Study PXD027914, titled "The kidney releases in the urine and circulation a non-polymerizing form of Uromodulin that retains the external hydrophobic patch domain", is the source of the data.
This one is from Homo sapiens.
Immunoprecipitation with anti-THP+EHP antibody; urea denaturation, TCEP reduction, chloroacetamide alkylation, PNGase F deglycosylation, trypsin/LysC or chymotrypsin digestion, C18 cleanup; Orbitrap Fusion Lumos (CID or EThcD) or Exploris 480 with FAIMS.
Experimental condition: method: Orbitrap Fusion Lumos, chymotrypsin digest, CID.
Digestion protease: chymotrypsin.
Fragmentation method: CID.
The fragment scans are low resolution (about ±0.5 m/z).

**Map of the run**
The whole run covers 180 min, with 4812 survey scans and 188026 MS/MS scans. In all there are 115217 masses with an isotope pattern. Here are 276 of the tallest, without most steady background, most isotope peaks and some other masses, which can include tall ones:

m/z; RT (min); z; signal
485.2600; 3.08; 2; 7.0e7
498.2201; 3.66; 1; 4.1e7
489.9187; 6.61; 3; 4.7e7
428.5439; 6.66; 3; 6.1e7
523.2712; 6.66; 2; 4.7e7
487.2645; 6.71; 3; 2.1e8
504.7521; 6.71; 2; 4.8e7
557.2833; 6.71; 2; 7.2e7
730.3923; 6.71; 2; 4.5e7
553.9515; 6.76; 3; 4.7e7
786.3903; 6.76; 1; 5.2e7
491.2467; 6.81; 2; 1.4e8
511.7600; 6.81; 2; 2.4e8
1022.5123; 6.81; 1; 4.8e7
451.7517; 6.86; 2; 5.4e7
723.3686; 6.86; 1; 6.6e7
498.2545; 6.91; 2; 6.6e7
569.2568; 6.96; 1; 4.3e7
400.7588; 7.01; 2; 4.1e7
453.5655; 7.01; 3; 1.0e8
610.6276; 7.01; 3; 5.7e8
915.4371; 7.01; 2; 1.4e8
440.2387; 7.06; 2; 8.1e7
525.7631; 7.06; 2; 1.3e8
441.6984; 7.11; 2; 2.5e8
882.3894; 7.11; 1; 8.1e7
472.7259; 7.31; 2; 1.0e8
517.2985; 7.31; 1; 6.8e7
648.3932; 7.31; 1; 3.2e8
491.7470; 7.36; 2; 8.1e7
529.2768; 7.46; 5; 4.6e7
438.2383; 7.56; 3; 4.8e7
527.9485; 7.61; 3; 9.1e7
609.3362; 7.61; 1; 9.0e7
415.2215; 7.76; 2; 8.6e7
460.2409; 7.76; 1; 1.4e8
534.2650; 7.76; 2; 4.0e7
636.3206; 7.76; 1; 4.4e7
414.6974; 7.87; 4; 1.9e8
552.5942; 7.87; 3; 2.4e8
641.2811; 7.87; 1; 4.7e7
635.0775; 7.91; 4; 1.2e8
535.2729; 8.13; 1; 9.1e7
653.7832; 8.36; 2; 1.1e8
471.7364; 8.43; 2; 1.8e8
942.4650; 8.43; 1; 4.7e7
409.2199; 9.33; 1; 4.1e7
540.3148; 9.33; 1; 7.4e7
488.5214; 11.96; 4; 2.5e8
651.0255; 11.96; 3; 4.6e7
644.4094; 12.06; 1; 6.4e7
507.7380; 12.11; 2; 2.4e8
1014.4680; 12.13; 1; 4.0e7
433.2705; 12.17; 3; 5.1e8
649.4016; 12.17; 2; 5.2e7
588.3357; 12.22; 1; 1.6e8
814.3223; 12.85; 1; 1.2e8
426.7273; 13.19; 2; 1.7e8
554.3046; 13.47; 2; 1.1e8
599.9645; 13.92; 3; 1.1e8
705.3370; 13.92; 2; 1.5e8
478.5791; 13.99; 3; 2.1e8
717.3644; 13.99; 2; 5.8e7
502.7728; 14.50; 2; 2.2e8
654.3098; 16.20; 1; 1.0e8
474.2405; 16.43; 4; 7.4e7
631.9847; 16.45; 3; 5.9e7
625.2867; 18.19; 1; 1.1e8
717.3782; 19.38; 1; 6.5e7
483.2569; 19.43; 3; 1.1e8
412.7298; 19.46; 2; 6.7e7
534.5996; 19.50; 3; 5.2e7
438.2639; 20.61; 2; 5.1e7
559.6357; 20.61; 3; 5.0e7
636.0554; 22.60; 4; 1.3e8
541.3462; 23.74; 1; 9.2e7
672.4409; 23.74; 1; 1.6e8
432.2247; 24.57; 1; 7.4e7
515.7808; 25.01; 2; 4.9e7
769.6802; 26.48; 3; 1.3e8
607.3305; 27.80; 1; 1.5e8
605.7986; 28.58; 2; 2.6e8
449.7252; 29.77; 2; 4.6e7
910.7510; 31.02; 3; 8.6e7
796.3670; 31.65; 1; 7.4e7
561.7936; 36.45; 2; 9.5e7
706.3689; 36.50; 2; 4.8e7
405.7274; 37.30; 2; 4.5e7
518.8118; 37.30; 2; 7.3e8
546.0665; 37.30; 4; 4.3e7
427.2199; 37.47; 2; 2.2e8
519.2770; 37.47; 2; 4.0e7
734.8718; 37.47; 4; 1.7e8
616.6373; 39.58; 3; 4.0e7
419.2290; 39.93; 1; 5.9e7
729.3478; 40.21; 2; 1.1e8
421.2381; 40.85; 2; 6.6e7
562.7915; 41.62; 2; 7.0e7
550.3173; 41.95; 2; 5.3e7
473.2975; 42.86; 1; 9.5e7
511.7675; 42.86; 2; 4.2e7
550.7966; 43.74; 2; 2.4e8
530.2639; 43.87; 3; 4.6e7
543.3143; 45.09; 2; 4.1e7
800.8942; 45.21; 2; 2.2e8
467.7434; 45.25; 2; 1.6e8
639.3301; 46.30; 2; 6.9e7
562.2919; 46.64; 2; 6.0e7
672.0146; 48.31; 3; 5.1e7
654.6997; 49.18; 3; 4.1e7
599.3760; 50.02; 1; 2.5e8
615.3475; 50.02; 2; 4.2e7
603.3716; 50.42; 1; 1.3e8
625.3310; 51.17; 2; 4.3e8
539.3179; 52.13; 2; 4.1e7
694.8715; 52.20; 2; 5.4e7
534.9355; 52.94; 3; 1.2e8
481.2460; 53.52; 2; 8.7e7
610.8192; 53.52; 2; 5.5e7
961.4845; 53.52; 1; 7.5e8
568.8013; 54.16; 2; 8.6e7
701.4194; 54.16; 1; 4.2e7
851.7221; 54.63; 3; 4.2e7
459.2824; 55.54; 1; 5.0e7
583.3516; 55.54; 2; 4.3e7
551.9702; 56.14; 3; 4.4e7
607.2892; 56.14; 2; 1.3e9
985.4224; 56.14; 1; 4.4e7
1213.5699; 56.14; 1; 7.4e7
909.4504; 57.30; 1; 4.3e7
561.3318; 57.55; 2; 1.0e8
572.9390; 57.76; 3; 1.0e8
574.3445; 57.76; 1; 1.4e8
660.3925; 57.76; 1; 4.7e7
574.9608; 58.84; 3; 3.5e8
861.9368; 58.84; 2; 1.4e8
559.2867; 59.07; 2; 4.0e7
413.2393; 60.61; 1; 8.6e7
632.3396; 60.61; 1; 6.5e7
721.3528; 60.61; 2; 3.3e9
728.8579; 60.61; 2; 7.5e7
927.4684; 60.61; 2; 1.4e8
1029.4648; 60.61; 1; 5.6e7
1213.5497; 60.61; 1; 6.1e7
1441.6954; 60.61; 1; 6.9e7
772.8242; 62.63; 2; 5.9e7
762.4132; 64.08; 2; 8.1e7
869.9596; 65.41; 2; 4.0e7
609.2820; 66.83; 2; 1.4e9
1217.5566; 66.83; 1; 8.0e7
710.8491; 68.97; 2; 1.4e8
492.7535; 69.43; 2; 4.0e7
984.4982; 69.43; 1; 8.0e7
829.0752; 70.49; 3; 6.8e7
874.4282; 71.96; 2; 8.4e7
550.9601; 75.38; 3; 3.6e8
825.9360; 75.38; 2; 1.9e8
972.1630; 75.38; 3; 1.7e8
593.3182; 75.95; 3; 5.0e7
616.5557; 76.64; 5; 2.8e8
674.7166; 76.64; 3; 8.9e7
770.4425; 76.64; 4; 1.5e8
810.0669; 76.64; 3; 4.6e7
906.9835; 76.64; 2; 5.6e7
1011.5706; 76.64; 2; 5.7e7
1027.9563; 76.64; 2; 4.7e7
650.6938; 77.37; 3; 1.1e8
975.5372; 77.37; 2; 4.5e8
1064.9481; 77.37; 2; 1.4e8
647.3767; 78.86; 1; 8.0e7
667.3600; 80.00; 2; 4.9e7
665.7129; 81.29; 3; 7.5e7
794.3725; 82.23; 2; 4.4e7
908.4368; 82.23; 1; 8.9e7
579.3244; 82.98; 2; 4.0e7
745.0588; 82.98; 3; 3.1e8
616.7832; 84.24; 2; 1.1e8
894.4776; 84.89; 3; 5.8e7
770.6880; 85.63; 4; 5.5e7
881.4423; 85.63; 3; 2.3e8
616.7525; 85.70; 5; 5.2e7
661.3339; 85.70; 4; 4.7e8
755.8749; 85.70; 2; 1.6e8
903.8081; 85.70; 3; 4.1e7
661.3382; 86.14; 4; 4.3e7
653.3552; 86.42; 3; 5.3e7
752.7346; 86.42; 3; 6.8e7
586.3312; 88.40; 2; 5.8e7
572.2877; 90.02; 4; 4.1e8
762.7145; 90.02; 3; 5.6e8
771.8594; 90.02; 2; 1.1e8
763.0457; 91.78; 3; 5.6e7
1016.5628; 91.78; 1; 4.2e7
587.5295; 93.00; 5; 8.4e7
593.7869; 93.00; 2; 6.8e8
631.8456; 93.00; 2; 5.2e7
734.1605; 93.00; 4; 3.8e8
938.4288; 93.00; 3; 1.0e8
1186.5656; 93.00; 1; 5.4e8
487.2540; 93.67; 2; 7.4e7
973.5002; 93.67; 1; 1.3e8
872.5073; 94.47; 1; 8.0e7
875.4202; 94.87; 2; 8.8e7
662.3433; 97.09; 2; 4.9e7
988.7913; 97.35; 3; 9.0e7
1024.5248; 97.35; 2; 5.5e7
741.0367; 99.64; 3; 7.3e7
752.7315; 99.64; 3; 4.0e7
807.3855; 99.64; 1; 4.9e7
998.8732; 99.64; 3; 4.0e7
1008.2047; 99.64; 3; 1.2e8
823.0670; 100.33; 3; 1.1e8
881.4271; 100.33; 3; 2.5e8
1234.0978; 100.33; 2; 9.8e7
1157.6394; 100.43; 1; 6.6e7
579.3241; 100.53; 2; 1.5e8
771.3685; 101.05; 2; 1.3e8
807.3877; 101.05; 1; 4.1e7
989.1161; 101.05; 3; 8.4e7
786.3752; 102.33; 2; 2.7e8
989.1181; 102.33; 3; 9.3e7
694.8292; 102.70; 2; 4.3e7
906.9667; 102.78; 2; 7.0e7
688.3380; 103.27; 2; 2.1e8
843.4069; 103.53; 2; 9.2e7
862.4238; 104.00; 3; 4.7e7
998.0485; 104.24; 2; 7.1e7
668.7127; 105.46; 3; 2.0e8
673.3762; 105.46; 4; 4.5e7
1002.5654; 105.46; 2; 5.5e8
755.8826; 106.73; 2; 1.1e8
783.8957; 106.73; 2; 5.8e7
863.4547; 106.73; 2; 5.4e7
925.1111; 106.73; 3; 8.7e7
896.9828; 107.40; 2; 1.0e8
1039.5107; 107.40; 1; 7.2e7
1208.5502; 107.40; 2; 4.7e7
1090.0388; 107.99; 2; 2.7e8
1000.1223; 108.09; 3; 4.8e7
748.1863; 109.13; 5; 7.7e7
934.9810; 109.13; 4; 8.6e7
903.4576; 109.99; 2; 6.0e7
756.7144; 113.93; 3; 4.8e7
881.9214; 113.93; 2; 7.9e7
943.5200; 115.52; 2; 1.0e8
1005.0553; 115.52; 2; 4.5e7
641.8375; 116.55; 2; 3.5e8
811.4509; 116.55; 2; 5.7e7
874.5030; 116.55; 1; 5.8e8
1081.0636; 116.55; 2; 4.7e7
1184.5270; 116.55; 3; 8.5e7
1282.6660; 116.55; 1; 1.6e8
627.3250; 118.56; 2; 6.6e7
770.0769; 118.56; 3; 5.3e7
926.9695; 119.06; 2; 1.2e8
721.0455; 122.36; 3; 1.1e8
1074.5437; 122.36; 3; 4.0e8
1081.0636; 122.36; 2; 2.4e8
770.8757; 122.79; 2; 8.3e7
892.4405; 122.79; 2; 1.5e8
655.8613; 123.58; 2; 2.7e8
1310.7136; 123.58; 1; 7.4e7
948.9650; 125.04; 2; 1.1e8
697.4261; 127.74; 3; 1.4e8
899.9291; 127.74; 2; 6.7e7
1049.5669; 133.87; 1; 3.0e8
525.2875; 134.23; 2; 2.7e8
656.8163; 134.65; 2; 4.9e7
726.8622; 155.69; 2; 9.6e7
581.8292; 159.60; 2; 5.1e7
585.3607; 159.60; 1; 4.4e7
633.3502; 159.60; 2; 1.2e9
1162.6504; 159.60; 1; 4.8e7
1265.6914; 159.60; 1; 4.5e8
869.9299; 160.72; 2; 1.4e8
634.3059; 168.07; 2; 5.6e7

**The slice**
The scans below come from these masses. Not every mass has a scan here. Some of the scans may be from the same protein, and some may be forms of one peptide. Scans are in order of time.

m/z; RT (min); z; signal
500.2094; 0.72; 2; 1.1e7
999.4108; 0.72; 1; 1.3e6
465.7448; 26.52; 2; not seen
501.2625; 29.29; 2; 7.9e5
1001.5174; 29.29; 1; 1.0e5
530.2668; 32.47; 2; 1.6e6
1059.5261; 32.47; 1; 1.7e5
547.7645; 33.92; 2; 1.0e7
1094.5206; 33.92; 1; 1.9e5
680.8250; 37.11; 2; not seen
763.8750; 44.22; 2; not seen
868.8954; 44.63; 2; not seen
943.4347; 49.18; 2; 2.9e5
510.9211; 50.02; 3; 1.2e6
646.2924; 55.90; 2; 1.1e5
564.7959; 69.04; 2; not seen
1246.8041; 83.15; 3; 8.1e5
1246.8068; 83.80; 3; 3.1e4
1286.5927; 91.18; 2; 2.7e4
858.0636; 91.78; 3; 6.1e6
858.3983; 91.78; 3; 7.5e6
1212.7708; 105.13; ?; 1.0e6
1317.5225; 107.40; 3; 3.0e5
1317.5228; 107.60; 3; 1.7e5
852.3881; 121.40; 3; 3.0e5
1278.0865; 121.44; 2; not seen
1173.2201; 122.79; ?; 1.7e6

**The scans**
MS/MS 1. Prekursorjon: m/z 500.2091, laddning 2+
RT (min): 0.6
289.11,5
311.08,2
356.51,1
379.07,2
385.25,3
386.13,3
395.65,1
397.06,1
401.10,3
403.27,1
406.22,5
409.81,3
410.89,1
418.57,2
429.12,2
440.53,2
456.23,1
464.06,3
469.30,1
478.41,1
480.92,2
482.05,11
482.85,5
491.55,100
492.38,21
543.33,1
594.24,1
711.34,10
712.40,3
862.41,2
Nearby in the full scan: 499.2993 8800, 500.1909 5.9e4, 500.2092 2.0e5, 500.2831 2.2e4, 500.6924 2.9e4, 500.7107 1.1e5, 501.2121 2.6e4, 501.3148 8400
Ranked matches:
* QC[+57.0215]PAHSHY - very strong, 99%
Protein: IgGFc-binding protein (FCGBP, Q9Y6R7)
Marked peaks: b2 at 289.11, b3 at 386.13, y3 at 406.22, b7++ at 409.81, parent-H2O++ at 491.55, b5 at 594.24, y6 at 711.34, y6 13C at 712.40

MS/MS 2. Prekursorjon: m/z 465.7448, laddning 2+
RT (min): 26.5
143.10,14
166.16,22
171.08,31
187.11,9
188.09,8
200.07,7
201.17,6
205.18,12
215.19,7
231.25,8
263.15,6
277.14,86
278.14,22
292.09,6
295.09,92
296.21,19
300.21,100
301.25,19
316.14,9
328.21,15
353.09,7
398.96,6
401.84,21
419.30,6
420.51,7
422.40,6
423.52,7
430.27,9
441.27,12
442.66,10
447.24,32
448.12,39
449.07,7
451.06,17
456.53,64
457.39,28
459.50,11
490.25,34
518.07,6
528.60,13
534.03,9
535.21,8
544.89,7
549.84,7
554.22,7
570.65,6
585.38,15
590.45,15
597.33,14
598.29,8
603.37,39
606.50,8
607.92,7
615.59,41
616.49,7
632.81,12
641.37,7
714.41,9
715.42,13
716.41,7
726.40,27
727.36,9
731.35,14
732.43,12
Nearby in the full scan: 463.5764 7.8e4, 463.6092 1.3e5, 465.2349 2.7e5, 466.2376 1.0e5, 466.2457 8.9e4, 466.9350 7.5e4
Ranked matches:
* AGAQLREW - very strong, 99%
Protein: IgGFc-binding protein (FCGBP, Q9Y6R7)
Marked peaks: y1-H2O at 187.11, b3 at 200.07, y1 at 205.18, y2-H2O at 316.14, b4 at 328.21, y6++ at 401.84, y7++ at 430.27, b5 at 441.27, parent-H2O++ at 456.53, y3 at 490.25, b6 at 597.33, y4 at 603.37, y5-NH3 at 714.41, b7 at 726.40, b7 13C at 727.36, y5 at 731.35

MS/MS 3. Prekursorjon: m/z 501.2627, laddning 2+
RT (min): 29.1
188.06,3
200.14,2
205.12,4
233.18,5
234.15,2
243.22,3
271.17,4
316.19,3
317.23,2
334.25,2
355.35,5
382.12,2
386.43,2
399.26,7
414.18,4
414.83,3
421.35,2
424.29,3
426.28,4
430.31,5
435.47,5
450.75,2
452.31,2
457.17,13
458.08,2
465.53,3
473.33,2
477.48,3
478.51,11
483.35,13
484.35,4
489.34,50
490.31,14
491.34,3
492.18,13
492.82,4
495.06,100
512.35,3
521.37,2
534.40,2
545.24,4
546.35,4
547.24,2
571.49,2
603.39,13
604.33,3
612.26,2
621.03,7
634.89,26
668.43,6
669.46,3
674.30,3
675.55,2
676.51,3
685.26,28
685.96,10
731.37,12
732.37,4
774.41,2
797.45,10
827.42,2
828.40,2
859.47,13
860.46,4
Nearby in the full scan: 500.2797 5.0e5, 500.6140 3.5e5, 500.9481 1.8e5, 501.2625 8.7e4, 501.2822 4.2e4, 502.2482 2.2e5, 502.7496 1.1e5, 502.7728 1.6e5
Compared with scan 2, the neutral mass is about 71.04 Da heavier. Recurring here: scan 2's y1, y3, y4 and y5. Moved by the same mass: that scan's b3 to 271.17 (b4 here), b4 to 399.26 (b5 here), b5 to 512.35 (b6 here), b6 to 668.43 (b7 here), b7 to 797.45 (b8 here).
Ranked matches:
* AAGAQLREW - very strong, 99%
Protein: IgGFc-binding protein (FCGBP, Q9Y6R7)
Marked peaks: b3 at 200.14, y1 at 205.12, a4 at 243.22, b4 at 271.17, y2-H2O at 316.19, y2 at 334.25, b5-NH3 at 382.12, b5 at 399.26, y3-NH3 at 473.33, y3 at 490.31, y3 13C at 491.34, parent-H2O++ at 492.18, b6 at 512.35, y4 at 603.39, y4 13C at 604.33, b7 at 668.43, b7 13C at 669.46, y5 at 731.37, y5 13C at 732.37, b8 at 797.45, y7 at 859.47, y7 13C at 860.46

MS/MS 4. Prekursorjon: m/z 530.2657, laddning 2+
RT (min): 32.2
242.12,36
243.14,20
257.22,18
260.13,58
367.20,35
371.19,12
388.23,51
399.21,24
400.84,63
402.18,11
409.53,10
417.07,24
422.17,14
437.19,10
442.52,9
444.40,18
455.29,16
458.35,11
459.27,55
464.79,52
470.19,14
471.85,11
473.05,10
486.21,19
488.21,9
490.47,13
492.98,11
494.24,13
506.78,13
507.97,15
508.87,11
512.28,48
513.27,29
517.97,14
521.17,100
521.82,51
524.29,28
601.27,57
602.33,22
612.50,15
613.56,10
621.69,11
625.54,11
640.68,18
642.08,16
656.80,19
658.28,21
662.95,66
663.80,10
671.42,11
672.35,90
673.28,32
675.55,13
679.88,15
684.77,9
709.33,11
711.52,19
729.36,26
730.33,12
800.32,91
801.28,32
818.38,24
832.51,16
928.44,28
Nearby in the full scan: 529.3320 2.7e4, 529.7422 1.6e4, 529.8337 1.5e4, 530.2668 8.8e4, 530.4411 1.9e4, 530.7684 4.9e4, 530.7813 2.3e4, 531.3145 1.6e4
Ranked matches:
* VAAC[+57.0215]QAAGAQL - very strong, 99%
Protein: IgGFc-binding protein (FCGBP, Q9Y6R7)
Marked peaks: b3 at 242.12, y2 at 260.13, y4-NH3 at 371.19, y4 at 388.23, b4 at 402.18, y5 at 459.27, b5-H2O at 512.28, parent-H2O++ at 521.17, b6 at 601.27, b6 13C at 602.33, y7 at 658.28, b7 at 672.35, b7 13C at 673.28, b8 at 729.36, b8 13C at 730.33, b9 at 800.32, b9 13C at 801.28, y8 at 818.38, b10 at 928.44

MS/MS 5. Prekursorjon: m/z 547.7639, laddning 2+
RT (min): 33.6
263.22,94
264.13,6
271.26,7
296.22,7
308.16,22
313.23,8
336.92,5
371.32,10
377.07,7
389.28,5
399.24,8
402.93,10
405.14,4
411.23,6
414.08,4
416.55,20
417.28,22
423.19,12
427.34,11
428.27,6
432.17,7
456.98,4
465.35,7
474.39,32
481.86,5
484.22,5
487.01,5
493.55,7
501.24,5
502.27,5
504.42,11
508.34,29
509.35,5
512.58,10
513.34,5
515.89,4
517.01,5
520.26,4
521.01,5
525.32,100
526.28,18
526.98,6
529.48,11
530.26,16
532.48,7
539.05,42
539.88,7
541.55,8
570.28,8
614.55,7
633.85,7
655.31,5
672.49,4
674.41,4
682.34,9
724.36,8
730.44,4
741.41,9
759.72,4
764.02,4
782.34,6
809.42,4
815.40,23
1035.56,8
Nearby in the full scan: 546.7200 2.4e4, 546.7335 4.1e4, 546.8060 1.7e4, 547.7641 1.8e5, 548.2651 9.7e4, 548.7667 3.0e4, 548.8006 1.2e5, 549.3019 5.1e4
Ranked matches:
* RRPDFC[+57.0215]PF - strong, 90%
Protein: IgGFc-binding protein (FCGBP, Q9Y6R7)
Marked peaks: y2 at 263.22, b2-NH3 at 296.22, b2 at 313.23, y3-H2O at 405.14, y3 at 423.19, b4-NH3 at 508.34, b4-NH3 13C at 509.35, b4 at 525.32, b4 13C at 526.28, parent-H2O++ at 539.05, y4 at 570.28, b5-NH3 at 655.31, b5 at 672.49, y6 at 782.34, b6-NH3 at 815.40

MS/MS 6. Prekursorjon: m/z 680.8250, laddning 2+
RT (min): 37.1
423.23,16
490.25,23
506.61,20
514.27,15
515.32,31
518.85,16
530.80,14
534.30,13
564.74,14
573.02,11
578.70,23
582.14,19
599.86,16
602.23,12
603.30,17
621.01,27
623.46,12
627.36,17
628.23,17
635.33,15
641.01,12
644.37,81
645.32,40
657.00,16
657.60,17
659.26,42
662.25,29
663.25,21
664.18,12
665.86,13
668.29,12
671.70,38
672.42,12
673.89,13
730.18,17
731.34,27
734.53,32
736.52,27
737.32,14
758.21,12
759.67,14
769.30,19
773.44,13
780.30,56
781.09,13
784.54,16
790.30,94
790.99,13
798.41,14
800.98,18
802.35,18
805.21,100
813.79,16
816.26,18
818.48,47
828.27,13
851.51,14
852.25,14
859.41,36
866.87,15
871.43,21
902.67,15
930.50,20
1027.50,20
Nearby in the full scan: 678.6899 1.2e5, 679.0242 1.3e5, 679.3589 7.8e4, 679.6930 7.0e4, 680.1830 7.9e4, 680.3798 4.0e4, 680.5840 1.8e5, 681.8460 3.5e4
Compared with scan 3, this peptide measures about 359.12 Da heavier. Recurring here: that scan's y3, y4, y5 and y7. Moved by the same mass: scan 3's b6 to 871.43 (b9 here), b7 to 1027.50 (b10 here).
Ranked matches:
* AC[+57.0215]QAAGAQLREW - very strong, 99%
Protein: IgGFc-binding protein (FCGBP, Q9Y6R7)
Marked peaks: y3 at 490.25, y4 at 603.30, parent-H2O++ at 671.70, y5 at 731.34, y6 at 802.35, y7 at 859.41, b9 at 871.43, y8 at 930.50, b10 at 1027.50

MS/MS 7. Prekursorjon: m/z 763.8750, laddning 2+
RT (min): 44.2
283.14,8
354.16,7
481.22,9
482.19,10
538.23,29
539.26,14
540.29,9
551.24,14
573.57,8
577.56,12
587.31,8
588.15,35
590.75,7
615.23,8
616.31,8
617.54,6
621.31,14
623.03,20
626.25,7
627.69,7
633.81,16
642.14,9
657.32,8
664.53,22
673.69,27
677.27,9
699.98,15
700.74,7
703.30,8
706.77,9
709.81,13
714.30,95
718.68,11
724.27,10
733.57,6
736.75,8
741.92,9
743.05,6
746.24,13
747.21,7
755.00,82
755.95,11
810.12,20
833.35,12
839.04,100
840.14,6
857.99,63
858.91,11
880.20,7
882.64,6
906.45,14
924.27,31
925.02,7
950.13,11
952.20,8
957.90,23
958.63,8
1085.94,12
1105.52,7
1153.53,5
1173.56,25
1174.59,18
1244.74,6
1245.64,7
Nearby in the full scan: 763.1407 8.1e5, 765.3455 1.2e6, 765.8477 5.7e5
Ranked matches:
* VQGHPGGLC[+57.0215]PAVATY - very strong, 99%
Protein: IgGFc-binding protein (FCGBP, Q9Y6R7)
Marked peaks: y2 at 283.14, y3 at 354.16, b12++ at 587.31, b7-H2O at 615.23, y6 at 621.31, b13++ at 623.03, y14++ at 714.30, b8 at 746.24, b8 13C at 747.21, parent-H2O++ at 755.00, b9 at 906.45, y11 at 1105.52, b12 at 1173.56, b12 13C at 1174.59, b13 at 1244.74

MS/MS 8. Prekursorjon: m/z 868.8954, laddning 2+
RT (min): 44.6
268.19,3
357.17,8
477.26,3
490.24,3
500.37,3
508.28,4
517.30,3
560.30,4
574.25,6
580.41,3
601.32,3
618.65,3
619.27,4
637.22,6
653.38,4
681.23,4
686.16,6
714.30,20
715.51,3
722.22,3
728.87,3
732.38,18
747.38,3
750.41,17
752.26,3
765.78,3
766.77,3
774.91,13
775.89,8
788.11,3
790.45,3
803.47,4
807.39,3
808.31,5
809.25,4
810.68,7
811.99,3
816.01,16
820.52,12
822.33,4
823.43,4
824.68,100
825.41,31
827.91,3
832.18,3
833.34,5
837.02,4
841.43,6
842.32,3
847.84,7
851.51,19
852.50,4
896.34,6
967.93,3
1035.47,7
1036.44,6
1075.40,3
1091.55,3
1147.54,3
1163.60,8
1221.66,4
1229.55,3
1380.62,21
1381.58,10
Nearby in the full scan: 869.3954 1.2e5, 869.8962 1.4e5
Ranked matches:
* DAC[+57.0215]QVQGHPGGLC[+57.0215]PAVA - very strong, 99%
Protein: IgGFc-binding protein (FCGBP, Q9Y6R7)
Marked peaks: y4 at 357.17, y5 at 517.30, b5 at 574.25, b15++ at 774.91, b16++ at 824.68, y9 at 841.43, y9 13C at 842.32, b8 at 896.34, y11 at 1035.47, y12 at 1163.60, b13 at 1380.62, b13 13C at 1381.58

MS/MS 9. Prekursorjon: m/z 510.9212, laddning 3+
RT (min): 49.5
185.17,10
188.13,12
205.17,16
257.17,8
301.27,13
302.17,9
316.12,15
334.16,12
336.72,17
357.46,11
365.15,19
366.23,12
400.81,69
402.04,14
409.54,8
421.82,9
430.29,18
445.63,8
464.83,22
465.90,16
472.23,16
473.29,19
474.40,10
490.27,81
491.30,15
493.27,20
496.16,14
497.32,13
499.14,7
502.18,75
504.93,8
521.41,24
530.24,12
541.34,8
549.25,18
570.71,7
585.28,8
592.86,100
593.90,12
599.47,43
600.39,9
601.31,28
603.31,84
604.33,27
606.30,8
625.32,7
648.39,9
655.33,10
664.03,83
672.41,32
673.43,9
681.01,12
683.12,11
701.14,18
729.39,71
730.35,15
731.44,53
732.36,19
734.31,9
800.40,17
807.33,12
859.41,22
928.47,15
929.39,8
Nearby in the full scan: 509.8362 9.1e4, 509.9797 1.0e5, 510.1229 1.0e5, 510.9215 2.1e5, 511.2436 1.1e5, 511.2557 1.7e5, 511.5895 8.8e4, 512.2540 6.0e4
Relative to scan 6, the neutral mass is about 170.11 Da heavier. The peaks in common include that scan's y3, y4, y5 and y7.
Ranked matches:
* VAAC[+57.0215]QAAGAQLREW - very strong, 99%
Protein: IgGFc-binding protein (FCGBP, Q9Y6R7)
Marked peaks: y1 at 205.17, y2-H2O at 316.12, y2 at 334.16, b7++ at 336.72, b8++ at 365.15, b9++ at 400.81, y7++ at 430.29, b10++ at 464.83, y3-H2O at 472.23, y3-NH3 at 473.29, y3 at 490.27, y3 13C at 491.30, b11++ at 521.41, b5 at 530.24, y4-H2O at 585.28, b12++ at 599.47, b6 at 601.31, y4 at 603.31, y4 13C at 604.33, b13++ at 664.03, b7 at 672.41, b7 13C at 673.43, y12++ at 681.01, b8 at 729.39, b8 13C at 730.35, y5 at 731.44, y5 13C at 732.36, b9 at 800.40, y7 at 859.41, b10 at 928.47, b10 13C at 929.39

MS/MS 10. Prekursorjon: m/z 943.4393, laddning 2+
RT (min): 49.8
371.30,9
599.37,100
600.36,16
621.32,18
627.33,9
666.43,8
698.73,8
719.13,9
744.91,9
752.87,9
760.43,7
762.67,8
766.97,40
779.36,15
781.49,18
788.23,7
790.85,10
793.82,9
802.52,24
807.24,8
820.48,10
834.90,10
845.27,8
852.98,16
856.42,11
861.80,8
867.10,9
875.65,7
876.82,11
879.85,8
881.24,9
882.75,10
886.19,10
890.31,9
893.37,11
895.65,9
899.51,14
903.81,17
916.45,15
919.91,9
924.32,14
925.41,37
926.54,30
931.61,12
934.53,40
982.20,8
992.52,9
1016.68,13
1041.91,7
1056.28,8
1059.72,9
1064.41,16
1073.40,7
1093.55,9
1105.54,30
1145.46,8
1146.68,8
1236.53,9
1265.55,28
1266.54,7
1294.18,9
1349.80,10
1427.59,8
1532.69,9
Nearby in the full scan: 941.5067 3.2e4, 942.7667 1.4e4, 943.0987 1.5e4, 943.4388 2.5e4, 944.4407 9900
Against scan 7, the neutral mass is about 359.13 Da heavier. Recurring here: scan 7's y6. Shifted by that mass, divided by the ion's charge: that scan's b9 to 1265.55 (b12 here), b12 to 1532.69 (b15 here), b12++ to 766.97 (b15++ here), b13++ to 802.52 (b16++ here).
Ranked matches:
* AC[+57.0215]QVQGHPGGLC[+57.0215]PAVATY - strong, 90%
Protein: IgGFc-binding protein (FCGBP, Q9Y6R7)
Marked peaks: y6 at 621.32, b6-NH3 at 627.33, b15++ at 766.97, y7 or b7 at 781.49, b16++ at 802.52, b17++ at 852.98, parent-H2O++ at 934.53, b10 at 992.52, y11 or b11 at 1105.54, b12 at 1265.55, b12 13C at 1266.54, y14 at 1427.59, b15 at 1532.69

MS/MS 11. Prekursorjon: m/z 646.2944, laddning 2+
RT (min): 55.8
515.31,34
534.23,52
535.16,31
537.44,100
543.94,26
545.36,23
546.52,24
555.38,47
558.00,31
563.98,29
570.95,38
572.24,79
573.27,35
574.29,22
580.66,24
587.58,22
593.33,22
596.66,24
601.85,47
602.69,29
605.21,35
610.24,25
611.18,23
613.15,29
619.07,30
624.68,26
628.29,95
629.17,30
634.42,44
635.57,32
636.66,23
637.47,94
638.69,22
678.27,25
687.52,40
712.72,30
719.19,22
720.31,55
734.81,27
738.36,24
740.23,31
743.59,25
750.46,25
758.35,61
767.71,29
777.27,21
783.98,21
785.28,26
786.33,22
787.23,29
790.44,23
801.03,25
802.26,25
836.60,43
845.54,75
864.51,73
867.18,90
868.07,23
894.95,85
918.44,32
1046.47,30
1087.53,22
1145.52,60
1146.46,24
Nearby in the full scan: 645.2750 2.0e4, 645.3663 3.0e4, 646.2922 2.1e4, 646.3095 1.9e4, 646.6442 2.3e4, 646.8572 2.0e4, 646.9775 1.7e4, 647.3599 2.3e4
Ranked matches:
* QGC[+57.0215]LLDAC[+57.0215]QVQ - very strong, 99%
Protein: IgGFc-binding protein (FCGBP, Q9Y6R7)
Marked peaks: y4 at 534.23, b5 at 572.24, b5 13C at 573.27, y5 at 605.21, parent-H2O++ at 637.47, y6 at 720.31, b7 at 758.35, b8 at 918.44, b9 at 1046.47, b10 at 1145.52

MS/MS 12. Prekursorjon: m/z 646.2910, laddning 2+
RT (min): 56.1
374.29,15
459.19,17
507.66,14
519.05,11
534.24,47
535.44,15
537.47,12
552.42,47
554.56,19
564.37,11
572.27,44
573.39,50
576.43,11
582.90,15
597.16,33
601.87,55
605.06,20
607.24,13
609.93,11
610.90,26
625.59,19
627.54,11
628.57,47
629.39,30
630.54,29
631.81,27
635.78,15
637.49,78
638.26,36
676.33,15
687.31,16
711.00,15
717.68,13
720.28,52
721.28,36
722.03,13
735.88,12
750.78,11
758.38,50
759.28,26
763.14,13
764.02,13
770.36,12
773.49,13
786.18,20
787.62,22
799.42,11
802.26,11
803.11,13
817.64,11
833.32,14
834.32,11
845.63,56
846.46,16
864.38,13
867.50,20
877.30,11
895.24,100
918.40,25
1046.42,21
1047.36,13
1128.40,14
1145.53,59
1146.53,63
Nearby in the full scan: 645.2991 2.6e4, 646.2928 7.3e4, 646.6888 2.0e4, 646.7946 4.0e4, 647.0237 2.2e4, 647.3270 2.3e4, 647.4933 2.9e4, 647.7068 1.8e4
The same precursor as scan 11 and at about the same time. Shared peaks include that scan's b5, b7, b8, b9, b10, y4 and y6.
Ranked matches:
* QGC[+57.0215]LLDAC[+57.0215]QVQ - very strong, 99%
Protein: IgGFc-binding protein (FCGBP, Q9Y6R7)
Marked peaks: y3 at 374.29, b4 at 459.19, y4 at 534.24, b5 at 572.27, parent-H2O++ at 637.49, b6 at 687.31, y6 at 720.28, b7 at 758.38, b7 13C at 759.28, y7 at 833.32, b8 at 918.40, b9 at 1046.42, b9 13C at 1047.36, b10 at 1145.53

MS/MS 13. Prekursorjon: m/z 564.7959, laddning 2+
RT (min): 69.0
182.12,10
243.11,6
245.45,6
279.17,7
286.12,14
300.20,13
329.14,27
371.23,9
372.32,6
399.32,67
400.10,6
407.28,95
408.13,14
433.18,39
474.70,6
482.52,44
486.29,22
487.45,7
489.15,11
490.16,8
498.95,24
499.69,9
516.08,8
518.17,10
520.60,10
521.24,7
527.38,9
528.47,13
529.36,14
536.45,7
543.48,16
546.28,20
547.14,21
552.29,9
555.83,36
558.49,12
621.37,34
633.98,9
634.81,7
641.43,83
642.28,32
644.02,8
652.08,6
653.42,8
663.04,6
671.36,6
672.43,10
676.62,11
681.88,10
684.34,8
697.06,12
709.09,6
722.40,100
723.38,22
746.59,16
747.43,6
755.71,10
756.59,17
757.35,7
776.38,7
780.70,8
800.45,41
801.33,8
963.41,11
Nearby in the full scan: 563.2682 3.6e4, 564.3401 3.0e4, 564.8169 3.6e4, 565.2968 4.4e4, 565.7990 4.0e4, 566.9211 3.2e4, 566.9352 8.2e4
Ranked matches:
* HGLVPPAQYF - very strong, 99%
Protein: IgGFc-binding protein (FCGBP, Q9Y6R7)
Marked peaks: y2 at 329.14, b4 at 407.28, b4 13C at 408.13, b9++ at 482.52, b5-H2O at 486.29, b5-H2O 13C at 487.45, parent-H2O++ at 555.83, b7 at 672.43, y6 at 722.40, y6 13C at 723.38, b8 at 800.45, b8 13C at 801.33, b9 at 963.41

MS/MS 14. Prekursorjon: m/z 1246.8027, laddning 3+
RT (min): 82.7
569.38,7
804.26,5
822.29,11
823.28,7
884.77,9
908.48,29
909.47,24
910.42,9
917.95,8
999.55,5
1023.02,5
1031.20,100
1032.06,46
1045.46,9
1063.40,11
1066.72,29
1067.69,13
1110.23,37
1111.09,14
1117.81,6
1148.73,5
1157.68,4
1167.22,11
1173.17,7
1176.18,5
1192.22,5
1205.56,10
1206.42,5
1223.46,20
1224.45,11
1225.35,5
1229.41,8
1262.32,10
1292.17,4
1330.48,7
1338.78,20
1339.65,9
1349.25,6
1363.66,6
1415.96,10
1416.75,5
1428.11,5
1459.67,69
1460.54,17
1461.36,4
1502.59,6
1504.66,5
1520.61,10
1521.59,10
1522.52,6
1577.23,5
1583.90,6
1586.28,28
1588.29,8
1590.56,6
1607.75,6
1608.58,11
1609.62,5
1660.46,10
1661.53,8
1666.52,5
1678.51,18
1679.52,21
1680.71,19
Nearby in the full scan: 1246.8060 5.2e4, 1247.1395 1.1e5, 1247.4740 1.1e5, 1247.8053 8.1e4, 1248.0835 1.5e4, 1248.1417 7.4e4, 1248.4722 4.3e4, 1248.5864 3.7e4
Ranked matches:
* ELC[+57.0215]GDSC[+57.0215]PGSC[+57.0215]PSLSAPEGC[+57.0215]ESAC[+57.0215]REGC[+57.0215]VC[+57.0215]DAGF - strong, 90%
Protein: IgGFc-binding protein (FCGBP, Q9Y6R7)
Marked peaks: y5 at 569.38, b7 at 822.29, b7 13C at 823.28, y16++ at 917.95, y18++ at 1031.20, b10-H2O at 1045.46, b10 at 1063.40, y19++ at 1066.72, y20++ at 1110.23, b11 at 1223.46, b11 13C at 1224.45, y11 at 1330.48, y24++ at 1338.78, b14-H2O at 1502.59, b14 at 1520.61, b14 13C at 1521.59, b15 at 1607.75, b16 at 1678.51, b16 13C at 1679.52

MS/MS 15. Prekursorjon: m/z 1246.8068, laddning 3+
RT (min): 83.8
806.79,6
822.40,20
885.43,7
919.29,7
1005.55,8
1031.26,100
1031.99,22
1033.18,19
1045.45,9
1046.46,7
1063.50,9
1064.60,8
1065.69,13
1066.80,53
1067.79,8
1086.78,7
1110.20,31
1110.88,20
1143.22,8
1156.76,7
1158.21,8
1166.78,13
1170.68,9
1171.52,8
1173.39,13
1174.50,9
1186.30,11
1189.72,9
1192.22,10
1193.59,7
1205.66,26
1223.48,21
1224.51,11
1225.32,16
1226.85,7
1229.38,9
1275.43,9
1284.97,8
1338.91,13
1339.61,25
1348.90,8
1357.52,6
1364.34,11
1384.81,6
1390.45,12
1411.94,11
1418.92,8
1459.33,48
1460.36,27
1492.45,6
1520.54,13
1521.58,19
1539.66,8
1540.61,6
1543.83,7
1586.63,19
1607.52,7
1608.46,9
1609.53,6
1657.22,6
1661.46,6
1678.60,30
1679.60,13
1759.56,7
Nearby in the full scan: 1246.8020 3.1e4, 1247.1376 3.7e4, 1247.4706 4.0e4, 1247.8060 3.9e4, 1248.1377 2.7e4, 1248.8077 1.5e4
Same precursor as scan 14. Recurring here: scan 14's b11, b14, b15, b16, y18++, y19++, y20++ and y24++.
Ranked matches:
* ELC[+57.0215]GDSC[+57.0215]PGSC[+57.0215]PSLSAPEGC[+57.0215]ESAC[+57.0215]REGC[+57.0215]VC[+57.0215]DAGF - strong, 90%
Protein: IgGFc-binding protein (FCGBP, Q9Y6R7)
Marked peaks: b7 at 822.40, y8 at 885.43, b8 at 919.29, y18++ at 1031.26, b10-H2O at 1045.45, b10-H2O 13C at 1046.46, b10 at 1063.50, y19++ at 1066.80, y20++ at 1110.20, y21++ at 1166.78, y10 at 1170.68, y10 13C at 1171.52, b11 at 1223.48, b11 13C at 1224.51, b24++ at 1284.97, y24++ at 1338.91, y27++ at 1459.33, b14 at 1520.54, b15 at 1607.52, b15 13C at 1608.46, b16 at 1678.60, b16 13C at 1679.60, y15-H2O at 1759.56

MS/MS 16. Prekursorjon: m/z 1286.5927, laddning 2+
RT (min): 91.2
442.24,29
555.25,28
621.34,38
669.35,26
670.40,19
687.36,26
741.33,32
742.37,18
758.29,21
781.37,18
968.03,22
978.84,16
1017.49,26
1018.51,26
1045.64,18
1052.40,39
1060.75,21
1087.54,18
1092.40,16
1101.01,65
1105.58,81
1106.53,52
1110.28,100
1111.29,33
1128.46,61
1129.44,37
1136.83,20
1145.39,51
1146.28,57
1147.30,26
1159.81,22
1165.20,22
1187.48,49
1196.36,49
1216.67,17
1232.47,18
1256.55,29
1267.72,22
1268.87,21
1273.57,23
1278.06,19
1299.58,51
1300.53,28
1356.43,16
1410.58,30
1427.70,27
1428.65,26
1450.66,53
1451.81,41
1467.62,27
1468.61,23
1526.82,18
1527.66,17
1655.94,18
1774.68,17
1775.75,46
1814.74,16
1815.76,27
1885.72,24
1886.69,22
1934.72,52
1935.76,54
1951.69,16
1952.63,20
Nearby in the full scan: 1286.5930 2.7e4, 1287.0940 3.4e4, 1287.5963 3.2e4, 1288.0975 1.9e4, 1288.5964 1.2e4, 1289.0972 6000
Relative to scan 10, the neutral mass is about 686.31 Da heavier. Recurring here: that scan's y6 and y14. Moved by the same mass, divided by the ion's charge: that scan's b12 to 1951.69 (b18 here), b15++ to 1110.28 (b21++ here), b17++ to 1196.36 (b23++ here).
Ranked matches:
* QGC[+57.0215]LLDAC[+57.0215]QVQGHPGGLC[+57.0215]PAVATY - strong, 90%
Protein: IgGFc-binding protein (FCGBP, Q9Y6R7)
Marked peaks: b4-NH3 at 442.24, b5-NH3 at 555.25, y6 at 621.34, b6-H2O at 669.35, b6 at 687.36, b7-NH3 at 741.33, b7-NH3 13C at 742.37, b7 at 758.29, y7 at 781.37, a9 at 1018.51, b20++ at 1060.75, y11-H2O at 1087.54, y11 at 1105.58, y11 13C at 1106.53, b21++ at 1110.28, b10-NH3 at 1128.46, b10-NH3 13C at 1129.44, b10 at 1145.39, b23++ at 1196.36, b11-NH3 at 1256.55, b11 at 1273.57, y13 at 1299.58, y13 13C at 1300.53, y14-NH3 at 1410.58, y14 at 1427.70, y14 13C at 1428.65, b13 at 1467.62, b13 13C at 1468.61, y15 at 1526.82, y15 13C at 1527.66, b17-NH3 at 1774.68, y17 at 1814.74, y18 at 1885.72, y18 13C at 1886.69, b18 at 1951.69, b18 13C at 1952.63

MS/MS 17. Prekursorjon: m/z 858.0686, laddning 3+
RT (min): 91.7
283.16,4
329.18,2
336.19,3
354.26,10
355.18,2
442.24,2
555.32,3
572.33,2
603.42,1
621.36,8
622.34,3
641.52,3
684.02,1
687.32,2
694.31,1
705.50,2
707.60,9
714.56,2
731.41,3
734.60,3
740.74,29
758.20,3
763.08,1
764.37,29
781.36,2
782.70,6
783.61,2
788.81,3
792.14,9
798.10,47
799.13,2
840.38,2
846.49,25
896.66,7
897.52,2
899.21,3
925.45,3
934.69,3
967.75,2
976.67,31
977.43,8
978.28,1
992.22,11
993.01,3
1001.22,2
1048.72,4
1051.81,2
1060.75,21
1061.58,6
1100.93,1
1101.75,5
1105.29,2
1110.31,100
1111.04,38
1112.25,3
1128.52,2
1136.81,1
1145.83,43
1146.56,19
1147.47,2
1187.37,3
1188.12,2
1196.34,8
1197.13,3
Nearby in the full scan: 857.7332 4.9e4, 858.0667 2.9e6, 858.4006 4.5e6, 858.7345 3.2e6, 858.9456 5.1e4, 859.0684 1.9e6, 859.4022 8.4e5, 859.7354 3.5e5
The same neutral mass as scan 16, in a different charge state. Recurring here: scan 16's b7, b20++, b21++, b23++, y6 and y7.
Ranked matches:
* QGC[+57.0215]LLDAC[+57.0215]QVQGHPGGLC[+57.0215]PAVATY - strong, 90%
Protein: IgGFc-binding protein (FCGBP, Q9Y6R7)
Marked peaks: y2 at 283.16, y3-H2O at 336.19, y3 at 354.26, y3 13C at 355.18, b4-NH3 at 442.24, b5-NH3 at 555.32, y6 at 621.36, y6 13C at 622.34, y14++ at 714.56, b13++ at 734.60, b7 at 758.20, y15++ or y7-NH3 at 764.37, y7 at 781.36, b17++ at 896.66, b18++ at 976.67, y19-H2O++ at 992.22, y19++ at 1001.22, b20++ at 1060.75, b21++ at 1110.31, b10-NH3 at 1128.52, b22++ at 1145.83, b23++ at 1196.34

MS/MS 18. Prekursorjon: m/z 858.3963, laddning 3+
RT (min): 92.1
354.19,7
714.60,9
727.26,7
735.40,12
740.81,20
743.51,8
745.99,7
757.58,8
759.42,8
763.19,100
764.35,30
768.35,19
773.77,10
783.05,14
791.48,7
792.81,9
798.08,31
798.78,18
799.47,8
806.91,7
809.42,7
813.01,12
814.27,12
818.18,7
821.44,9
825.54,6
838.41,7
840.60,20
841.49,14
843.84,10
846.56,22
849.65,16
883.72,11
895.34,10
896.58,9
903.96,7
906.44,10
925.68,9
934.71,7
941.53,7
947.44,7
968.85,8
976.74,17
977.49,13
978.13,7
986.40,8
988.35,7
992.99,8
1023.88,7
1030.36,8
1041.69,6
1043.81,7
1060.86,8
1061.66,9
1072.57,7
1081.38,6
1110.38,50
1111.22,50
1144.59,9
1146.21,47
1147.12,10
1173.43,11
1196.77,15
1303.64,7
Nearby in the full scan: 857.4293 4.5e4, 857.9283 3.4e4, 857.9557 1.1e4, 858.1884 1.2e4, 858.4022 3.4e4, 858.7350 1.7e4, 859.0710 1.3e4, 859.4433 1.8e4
Ranked matches:
* Q[+0.9840]GC[+57.0215]LLDAC[+57.0215]QVQGHPGGLC[+57.0215]PAVATY - very weak, 35%
* QGC[+57.0215]LLDAC[+57.0215]QVQ[+0.9840]GHPGGLC[+57.0215]PAVATY - very weak, 25%
* QGC[+57.0215]LLDAC[+57.0215]Q[+0.9840]VQGHPGGLC[+57.0215]PAVATY - very weak, 20%
* another sequence or form - very weak, 20%
Too few site-determining ions to place the modification firmly.
Protein: IgGFc-binding protein (FCGBP, Q9Y6R7), if the peptide is right
Marked peaks (best match): y3 at 354.19, y14++ at 714.60, b7 at 759.42, b16++ at 840.60, b18++ at 976.74, b9-NH3 at 1030.36, b20++ at 1060.86, b21++ at 1110.38, b22++ at 1146.21, b23++ at 1196.77

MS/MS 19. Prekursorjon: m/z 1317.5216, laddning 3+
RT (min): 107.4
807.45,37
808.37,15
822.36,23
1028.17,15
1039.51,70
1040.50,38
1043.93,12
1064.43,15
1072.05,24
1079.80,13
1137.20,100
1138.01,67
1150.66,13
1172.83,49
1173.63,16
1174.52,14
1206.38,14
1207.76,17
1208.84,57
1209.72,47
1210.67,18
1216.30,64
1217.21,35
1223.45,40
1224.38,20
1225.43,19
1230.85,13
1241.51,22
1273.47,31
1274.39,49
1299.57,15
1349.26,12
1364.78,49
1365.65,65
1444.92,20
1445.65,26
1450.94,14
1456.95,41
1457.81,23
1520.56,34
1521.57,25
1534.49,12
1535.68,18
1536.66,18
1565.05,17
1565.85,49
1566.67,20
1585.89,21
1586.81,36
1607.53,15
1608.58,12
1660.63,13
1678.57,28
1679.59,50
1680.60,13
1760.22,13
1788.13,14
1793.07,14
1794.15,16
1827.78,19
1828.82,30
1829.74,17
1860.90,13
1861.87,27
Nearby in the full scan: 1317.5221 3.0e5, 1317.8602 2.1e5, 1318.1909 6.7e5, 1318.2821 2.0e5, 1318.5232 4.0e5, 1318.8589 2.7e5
Compared with scan 15, the neutral mass is about 212.14 Da heavier. Recurring here: scan 15's b7, b11, b14, b15 and b16. Shifted by that mass, divided by the ion's charge: scan 15's y18++ to 1137.20 (y20++ here), y19++ to 1172.83 (y21++ here), y20++ to 1216.30 (y22++ here), y24++ to 1444.92 (y26++ here), y27++ to 1565.05 (y29++ here).
Ranked matches:
* ELC[+57.0215]GDSC[+57.0215]PGSC[+57.0215]PSLSAPEGC[+57.0215]ESAC[+57.0215]REGC[+57.0215]VC[+57.0215]DAGFVL - strong, 90%
Protein: IgGFc-binding protein (FCGBP, Q9Y6R7)
Marked peaks: y14++ at 807.45, b7 at 822.36, y20++ at 1137.20, y21++ at 1172.83, y22++ at 1216.30, b11 at 1223.45, b11 13C at 1224.38, y25++ at 1364.78, y26++ at 1444.92, b14 at 1520.56, b14 13C at 1521.57, y29++ at 1565.05, b29++ at 1585.89, b15 at 1607.53, b15 13C at 1608.58, b16-H2O at 1660.63, b16 at 1678.57, b34++ at 1860.90

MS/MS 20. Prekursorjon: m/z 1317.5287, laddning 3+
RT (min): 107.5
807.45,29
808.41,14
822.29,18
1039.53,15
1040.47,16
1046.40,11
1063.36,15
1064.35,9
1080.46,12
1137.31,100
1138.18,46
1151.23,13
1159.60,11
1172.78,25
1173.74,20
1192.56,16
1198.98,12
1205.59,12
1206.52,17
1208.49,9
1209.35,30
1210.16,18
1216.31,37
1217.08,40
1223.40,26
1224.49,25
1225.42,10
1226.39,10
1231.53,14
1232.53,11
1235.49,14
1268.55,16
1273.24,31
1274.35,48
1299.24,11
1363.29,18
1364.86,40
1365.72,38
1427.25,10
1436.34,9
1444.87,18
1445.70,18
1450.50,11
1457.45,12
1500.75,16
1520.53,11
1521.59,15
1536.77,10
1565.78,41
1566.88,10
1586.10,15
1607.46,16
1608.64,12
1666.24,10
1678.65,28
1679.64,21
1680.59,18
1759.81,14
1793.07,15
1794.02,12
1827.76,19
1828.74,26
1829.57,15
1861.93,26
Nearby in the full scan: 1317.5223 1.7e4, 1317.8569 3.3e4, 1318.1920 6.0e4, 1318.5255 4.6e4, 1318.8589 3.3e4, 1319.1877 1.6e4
The same precursor as scan 19 and at about the same time. The peaks in common include that scan's b16, b29++, y14++, y20++, y21++, y22++, y25++ and y26++.
Ranked matches:
* ELC[+57.0215]GDSC[+57.0215]PGSC[+57.0215]PSLSAPEGC[+57.0215]ESAC[+57.0215]REGC[+57.0215]VC[+57.0215]DAGFVL - strong, 90%
Protein: IgGFc-binding protein (FCGBP, Q9Y6R7)
Marked peaks: y14++ at 807.45, b7 at 822.29, y9 at 1040.47, b10 at 1063.36, b10 13C at 1064.35, y20++ at 1137.31, y21++ at 1172.78, y11-H2O at 1208.49, y22++ at 1216.31, b11 at 1223.40, b11 13C at 1224.49, y11 at 1226.39, b25++ at 1363.29, y25++ at 1364.86, y26++ at 1444.87, b14 at 1520.53, b29++ at 1586.10, b15 at 1607.46, b15 13C at 1608.64, b16 at 1678.65, b16 13C at 1679.64

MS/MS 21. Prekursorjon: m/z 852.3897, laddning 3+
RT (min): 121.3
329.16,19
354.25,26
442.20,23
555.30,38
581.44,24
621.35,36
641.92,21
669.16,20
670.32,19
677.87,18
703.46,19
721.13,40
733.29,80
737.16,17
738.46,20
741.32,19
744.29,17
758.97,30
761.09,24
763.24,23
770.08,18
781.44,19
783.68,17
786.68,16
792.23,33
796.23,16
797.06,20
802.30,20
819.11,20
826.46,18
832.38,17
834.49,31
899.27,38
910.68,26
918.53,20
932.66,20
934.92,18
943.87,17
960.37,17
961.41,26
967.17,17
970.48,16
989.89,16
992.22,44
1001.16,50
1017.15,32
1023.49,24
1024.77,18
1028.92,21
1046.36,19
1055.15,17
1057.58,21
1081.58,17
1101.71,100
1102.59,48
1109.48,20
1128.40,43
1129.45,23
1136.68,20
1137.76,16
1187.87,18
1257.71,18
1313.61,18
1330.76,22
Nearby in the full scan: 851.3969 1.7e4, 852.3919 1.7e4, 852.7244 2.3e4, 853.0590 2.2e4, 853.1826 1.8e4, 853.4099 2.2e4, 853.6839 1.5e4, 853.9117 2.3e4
Against scan 16, the neutral mass is about 17.02 Da lighter. Shared peaks include scan 16's y6 and y7. Moved by the same mass, divided by the ion's charge: that scan's b7 to 741.32, b21++ to 1101.71, b23++ to 1187.87.
Ranked matches:
* [-17.0265]-QGC[+57.0215]LLDAC[+57.0215]QVQGHPGGLC[+57.0215]PAVATY - very strong, 99%
Protein: IgGFc-binding protein (FCGBP, Q9Y6R7)
Marked peaks: b3 at 329.16, y3 at 354.25, b4 at 442.20, b5 at 555.30, y6 at 621.35, b7 at 741.32, y7 at 781.44, y16-H2O++ at 819.11, y19++ at 1001.16, y20++ at 1057.58, b21++ at 1101.71, b23++ at 1187.87, b12 at 1313.61

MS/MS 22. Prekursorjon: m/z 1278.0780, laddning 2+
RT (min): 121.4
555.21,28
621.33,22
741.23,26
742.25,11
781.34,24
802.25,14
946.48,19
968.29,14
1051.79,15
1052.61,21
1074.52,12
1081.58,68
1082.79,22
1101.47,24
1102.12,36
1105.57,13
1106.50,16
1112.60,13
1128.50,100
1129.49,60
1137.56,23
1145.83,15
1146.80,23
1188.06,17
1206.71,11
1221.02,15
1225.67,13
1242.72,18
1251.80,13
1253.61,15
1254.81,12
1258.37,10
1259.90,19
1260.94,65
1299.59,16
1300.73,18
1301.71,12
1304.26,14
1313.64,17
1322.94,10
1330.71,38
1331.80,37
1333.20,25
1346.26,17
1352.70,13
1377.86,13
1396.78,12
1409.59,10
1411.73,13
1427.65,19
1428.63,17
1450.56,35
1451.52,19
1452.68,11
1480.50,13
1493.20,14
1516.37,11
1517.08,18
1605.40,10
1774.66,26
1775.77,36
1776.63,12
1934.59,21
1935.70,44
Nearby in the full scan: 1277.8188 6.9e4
The same neutral mass as scan 21, in a different charge state and at about the same time. Recurring here: that scan's b5, b7, b12, b21++, y6 and y7.
Ranked matches:
* [-17.0265]-QGC[+57.0215]LLDAC[+57.0215]QVQGHPGGLC[+57.0215]PAVATY - strong, 90%
Protein: IgGFc-binding protein (FCGBP, Q9Y6R7)
Marked peaks: b5 at 555.21, y6 at 621.33, b7 at 741.23, b7 13C at 742.25, y7 at 781.34, b21++ at 1101.47, y11 at 1105.57, b10 at 1128.50, b10 13C at 1129.49, y13 at 1299.59, b12 at 1313.64, y14-H2O at 1409.59, y14 at 1427.65, y14 13C at 1428.63, b13 at 1450.56, b13 13C at 1451.52, b17 at 1774.66

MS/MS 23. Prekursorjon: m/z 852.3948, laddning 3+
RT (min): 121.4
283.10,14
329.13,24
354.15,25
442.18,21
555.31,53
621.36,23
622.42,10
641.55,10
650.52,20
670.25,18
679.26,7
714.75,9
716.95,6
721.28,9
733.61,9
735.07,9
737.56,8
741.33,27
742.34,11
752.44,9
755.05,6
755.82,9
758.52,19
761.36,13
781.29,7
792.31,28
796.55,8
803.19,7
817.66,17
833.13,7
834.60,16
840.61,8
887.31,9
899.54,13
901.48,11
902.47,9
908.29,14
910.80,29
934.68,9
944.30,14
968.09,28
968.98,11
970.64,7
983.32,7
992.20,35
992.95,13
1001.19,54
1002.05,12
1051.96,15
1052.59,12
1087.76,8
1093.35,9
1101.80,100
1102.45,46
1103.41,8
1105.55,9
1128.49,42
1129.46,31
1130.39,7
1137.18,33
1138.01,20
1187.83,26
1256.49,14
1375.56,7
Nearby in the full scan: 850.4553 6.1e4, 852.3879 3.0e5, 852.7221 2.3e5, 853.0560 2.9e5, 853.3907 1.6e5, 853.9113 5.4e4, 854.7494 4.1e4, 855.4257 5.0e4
Same precursor as scan 21 and at about the same time. The peaks in common include that scan's b5, b7, b21++, b23++, y3, y6, y7 and y19++.
Ranked matches:
* [-17.0265]-QGC[+57.0215]LLDAC[+57.0215]QVQGHPGGLC[+57.0215]PAVATY - strong, 90%
Protein: IgGFc-binding protein (FCGBP, Q9Y6R7)
Marked peaks: y2 at 283.10, b3 at 329.13, y3 at 354.15, b4 at 442.18, b5 at 555.31, y6 at 621.36, y6 13C at 622.42, y13-H2O++ at 641.55, y13++ at 650.52, b6 at 670.25, y14++ at 714.75, b13-H2O++ at 716.95, b7 at 741.33, b7 13C at 742.34, y15-H2O++ at 755.05, y7 at 781.29, b15++ at 803.19, b8 at 901.48, y17++ at 908.29, b18++ at 968.09, y19-H2O++ at 992.20, y19++ at 1001.19, b20++ at 1051.96, b21++ at 1101.80, y11 at 1105.55, b10 at 1128.49, b10 13C at 1129.46, b22++ at 1137.18, b23++ at 1187.83, b11 at 1256.49

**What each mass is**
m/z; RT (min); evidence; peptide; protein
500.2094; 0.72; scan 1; QC[+57.0215]PAHSHY; FCGBP
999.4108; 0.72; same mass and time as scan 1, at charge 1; QC[+57.0215]PAHSHY; FCGBP
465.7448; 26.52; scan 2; AGAQLREW; FCGBP
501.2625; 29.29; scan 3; AAGAQLREW; FCGBP
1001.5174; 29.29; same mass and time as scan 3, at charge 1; AAGAQLREW; FCGBP
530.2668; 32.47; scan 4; VAAC[+57.0215]QAAGAQL; FCGBP
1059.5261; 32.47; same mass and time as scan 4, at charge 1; VAAC[+57.0215]QAAGAQL; FCGBP
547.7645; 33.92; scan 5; RRPDFC[+57.0215]PF; FCGBP
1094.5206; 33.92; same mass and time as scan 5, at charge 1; RRPDFC[+57.0215]PF; FCGBP
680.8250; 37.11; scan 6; AC[+57.0215]QAAGAQLREW; FCGBP
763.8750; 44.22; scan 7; VQGHPGGLC[+57.0215]PAVATY; FCGBP
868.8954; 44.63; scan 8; DAC[+57.0215]QVQGHPGGLC[+57.0215]PAVA; FCGBP
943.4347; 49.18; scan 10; AC[+57.0215]QVQGHPGGLC[+57.0215]PAVATY; FCGBP
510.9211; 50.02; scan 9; VAAC[+57.0215]QAAGAQLREW; FCGBP
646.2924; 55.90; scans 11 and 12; QGC[+57.0215]LLDAC[+57.0215]QVQ; FCGBP
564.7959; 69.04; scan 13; HGLVPPAQYF; FCGBP
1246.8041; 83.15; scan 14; ELC[+57.0215]GDSC[+57.0215]PGSC[+57.0215]PSLSAPEGC[+57.0215]ESAC[+57.0215]REGC[+57.0215]VC[+57.0215]DAGF; FCGBP
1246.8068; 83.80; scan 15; ELC[+57.0215]GDSC[+57.0215]PGSC[+57.0215]PSLSAPEGC[+57.0215]ESAC[+57.0215]REGC[+57.0215]VC[+57.0215]DAGF; FCGBP
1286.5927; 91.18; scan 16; QGC[+57.0215]LLDAC[+57.0215]QVQGHPGGLC[+57.0215]PAVATY; FCGBP
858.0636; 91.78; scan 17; QGC[+57.0215]LLDAC[+57.0215]QVQGHPGGLC[+57.0215]PAVATY; FCGBP
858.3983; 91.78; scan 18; Q[+0.9840]GC[+57.0215]LLDAC[+57.0215]QVQGHPGGLC[+57.0215]PAVATY (only a guess); FCGBP, if the peptide is right
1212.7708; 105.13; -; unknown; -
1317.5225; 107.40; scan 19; ELC[+57.0215]GDSC[+57.0215]PGSC[+57.0215]PSLSAPEGC[+57.0215]ESAC[+57.0215]REGC[+57.0215]VC[+57.0215]DAGFVL; FCGBP
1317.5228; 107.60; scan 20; ELC[+57.0215]GDSC[+57.0215]PGSC[+57.0215]PSLSAPEGC[+57.0215]ESAC[+57.0215]REGC[+57.0215]VC[+57.0215]DAGFVL; FCGBP
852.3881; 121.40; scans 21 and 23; [-17.0265]-QGC[+57.0215]LLDAC[+57.0215]QVQGHPGGLC[+57.0215]PAVATY; FCGBP
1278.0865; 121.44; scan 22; [-17.0265]-QGC[+57.0215]LLDAC[+57.0215]QVQGHPGGLC[+57.0215]PAVATY; FCGBP
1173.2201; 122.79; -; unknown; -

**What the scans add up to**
- Scans 1, 2, 3, 4, 5, 6, 7, 8, 9, 10, 11, 12, 13, 14, 15, 16, 17, 19, 20, 21, 22 and 23: 15 peptides of IgGFc-binding protein (FCGBP, Q9Y6R7). These scans cover residues 2280-2379 of its 5405 residues. Scan 18 may belong here too.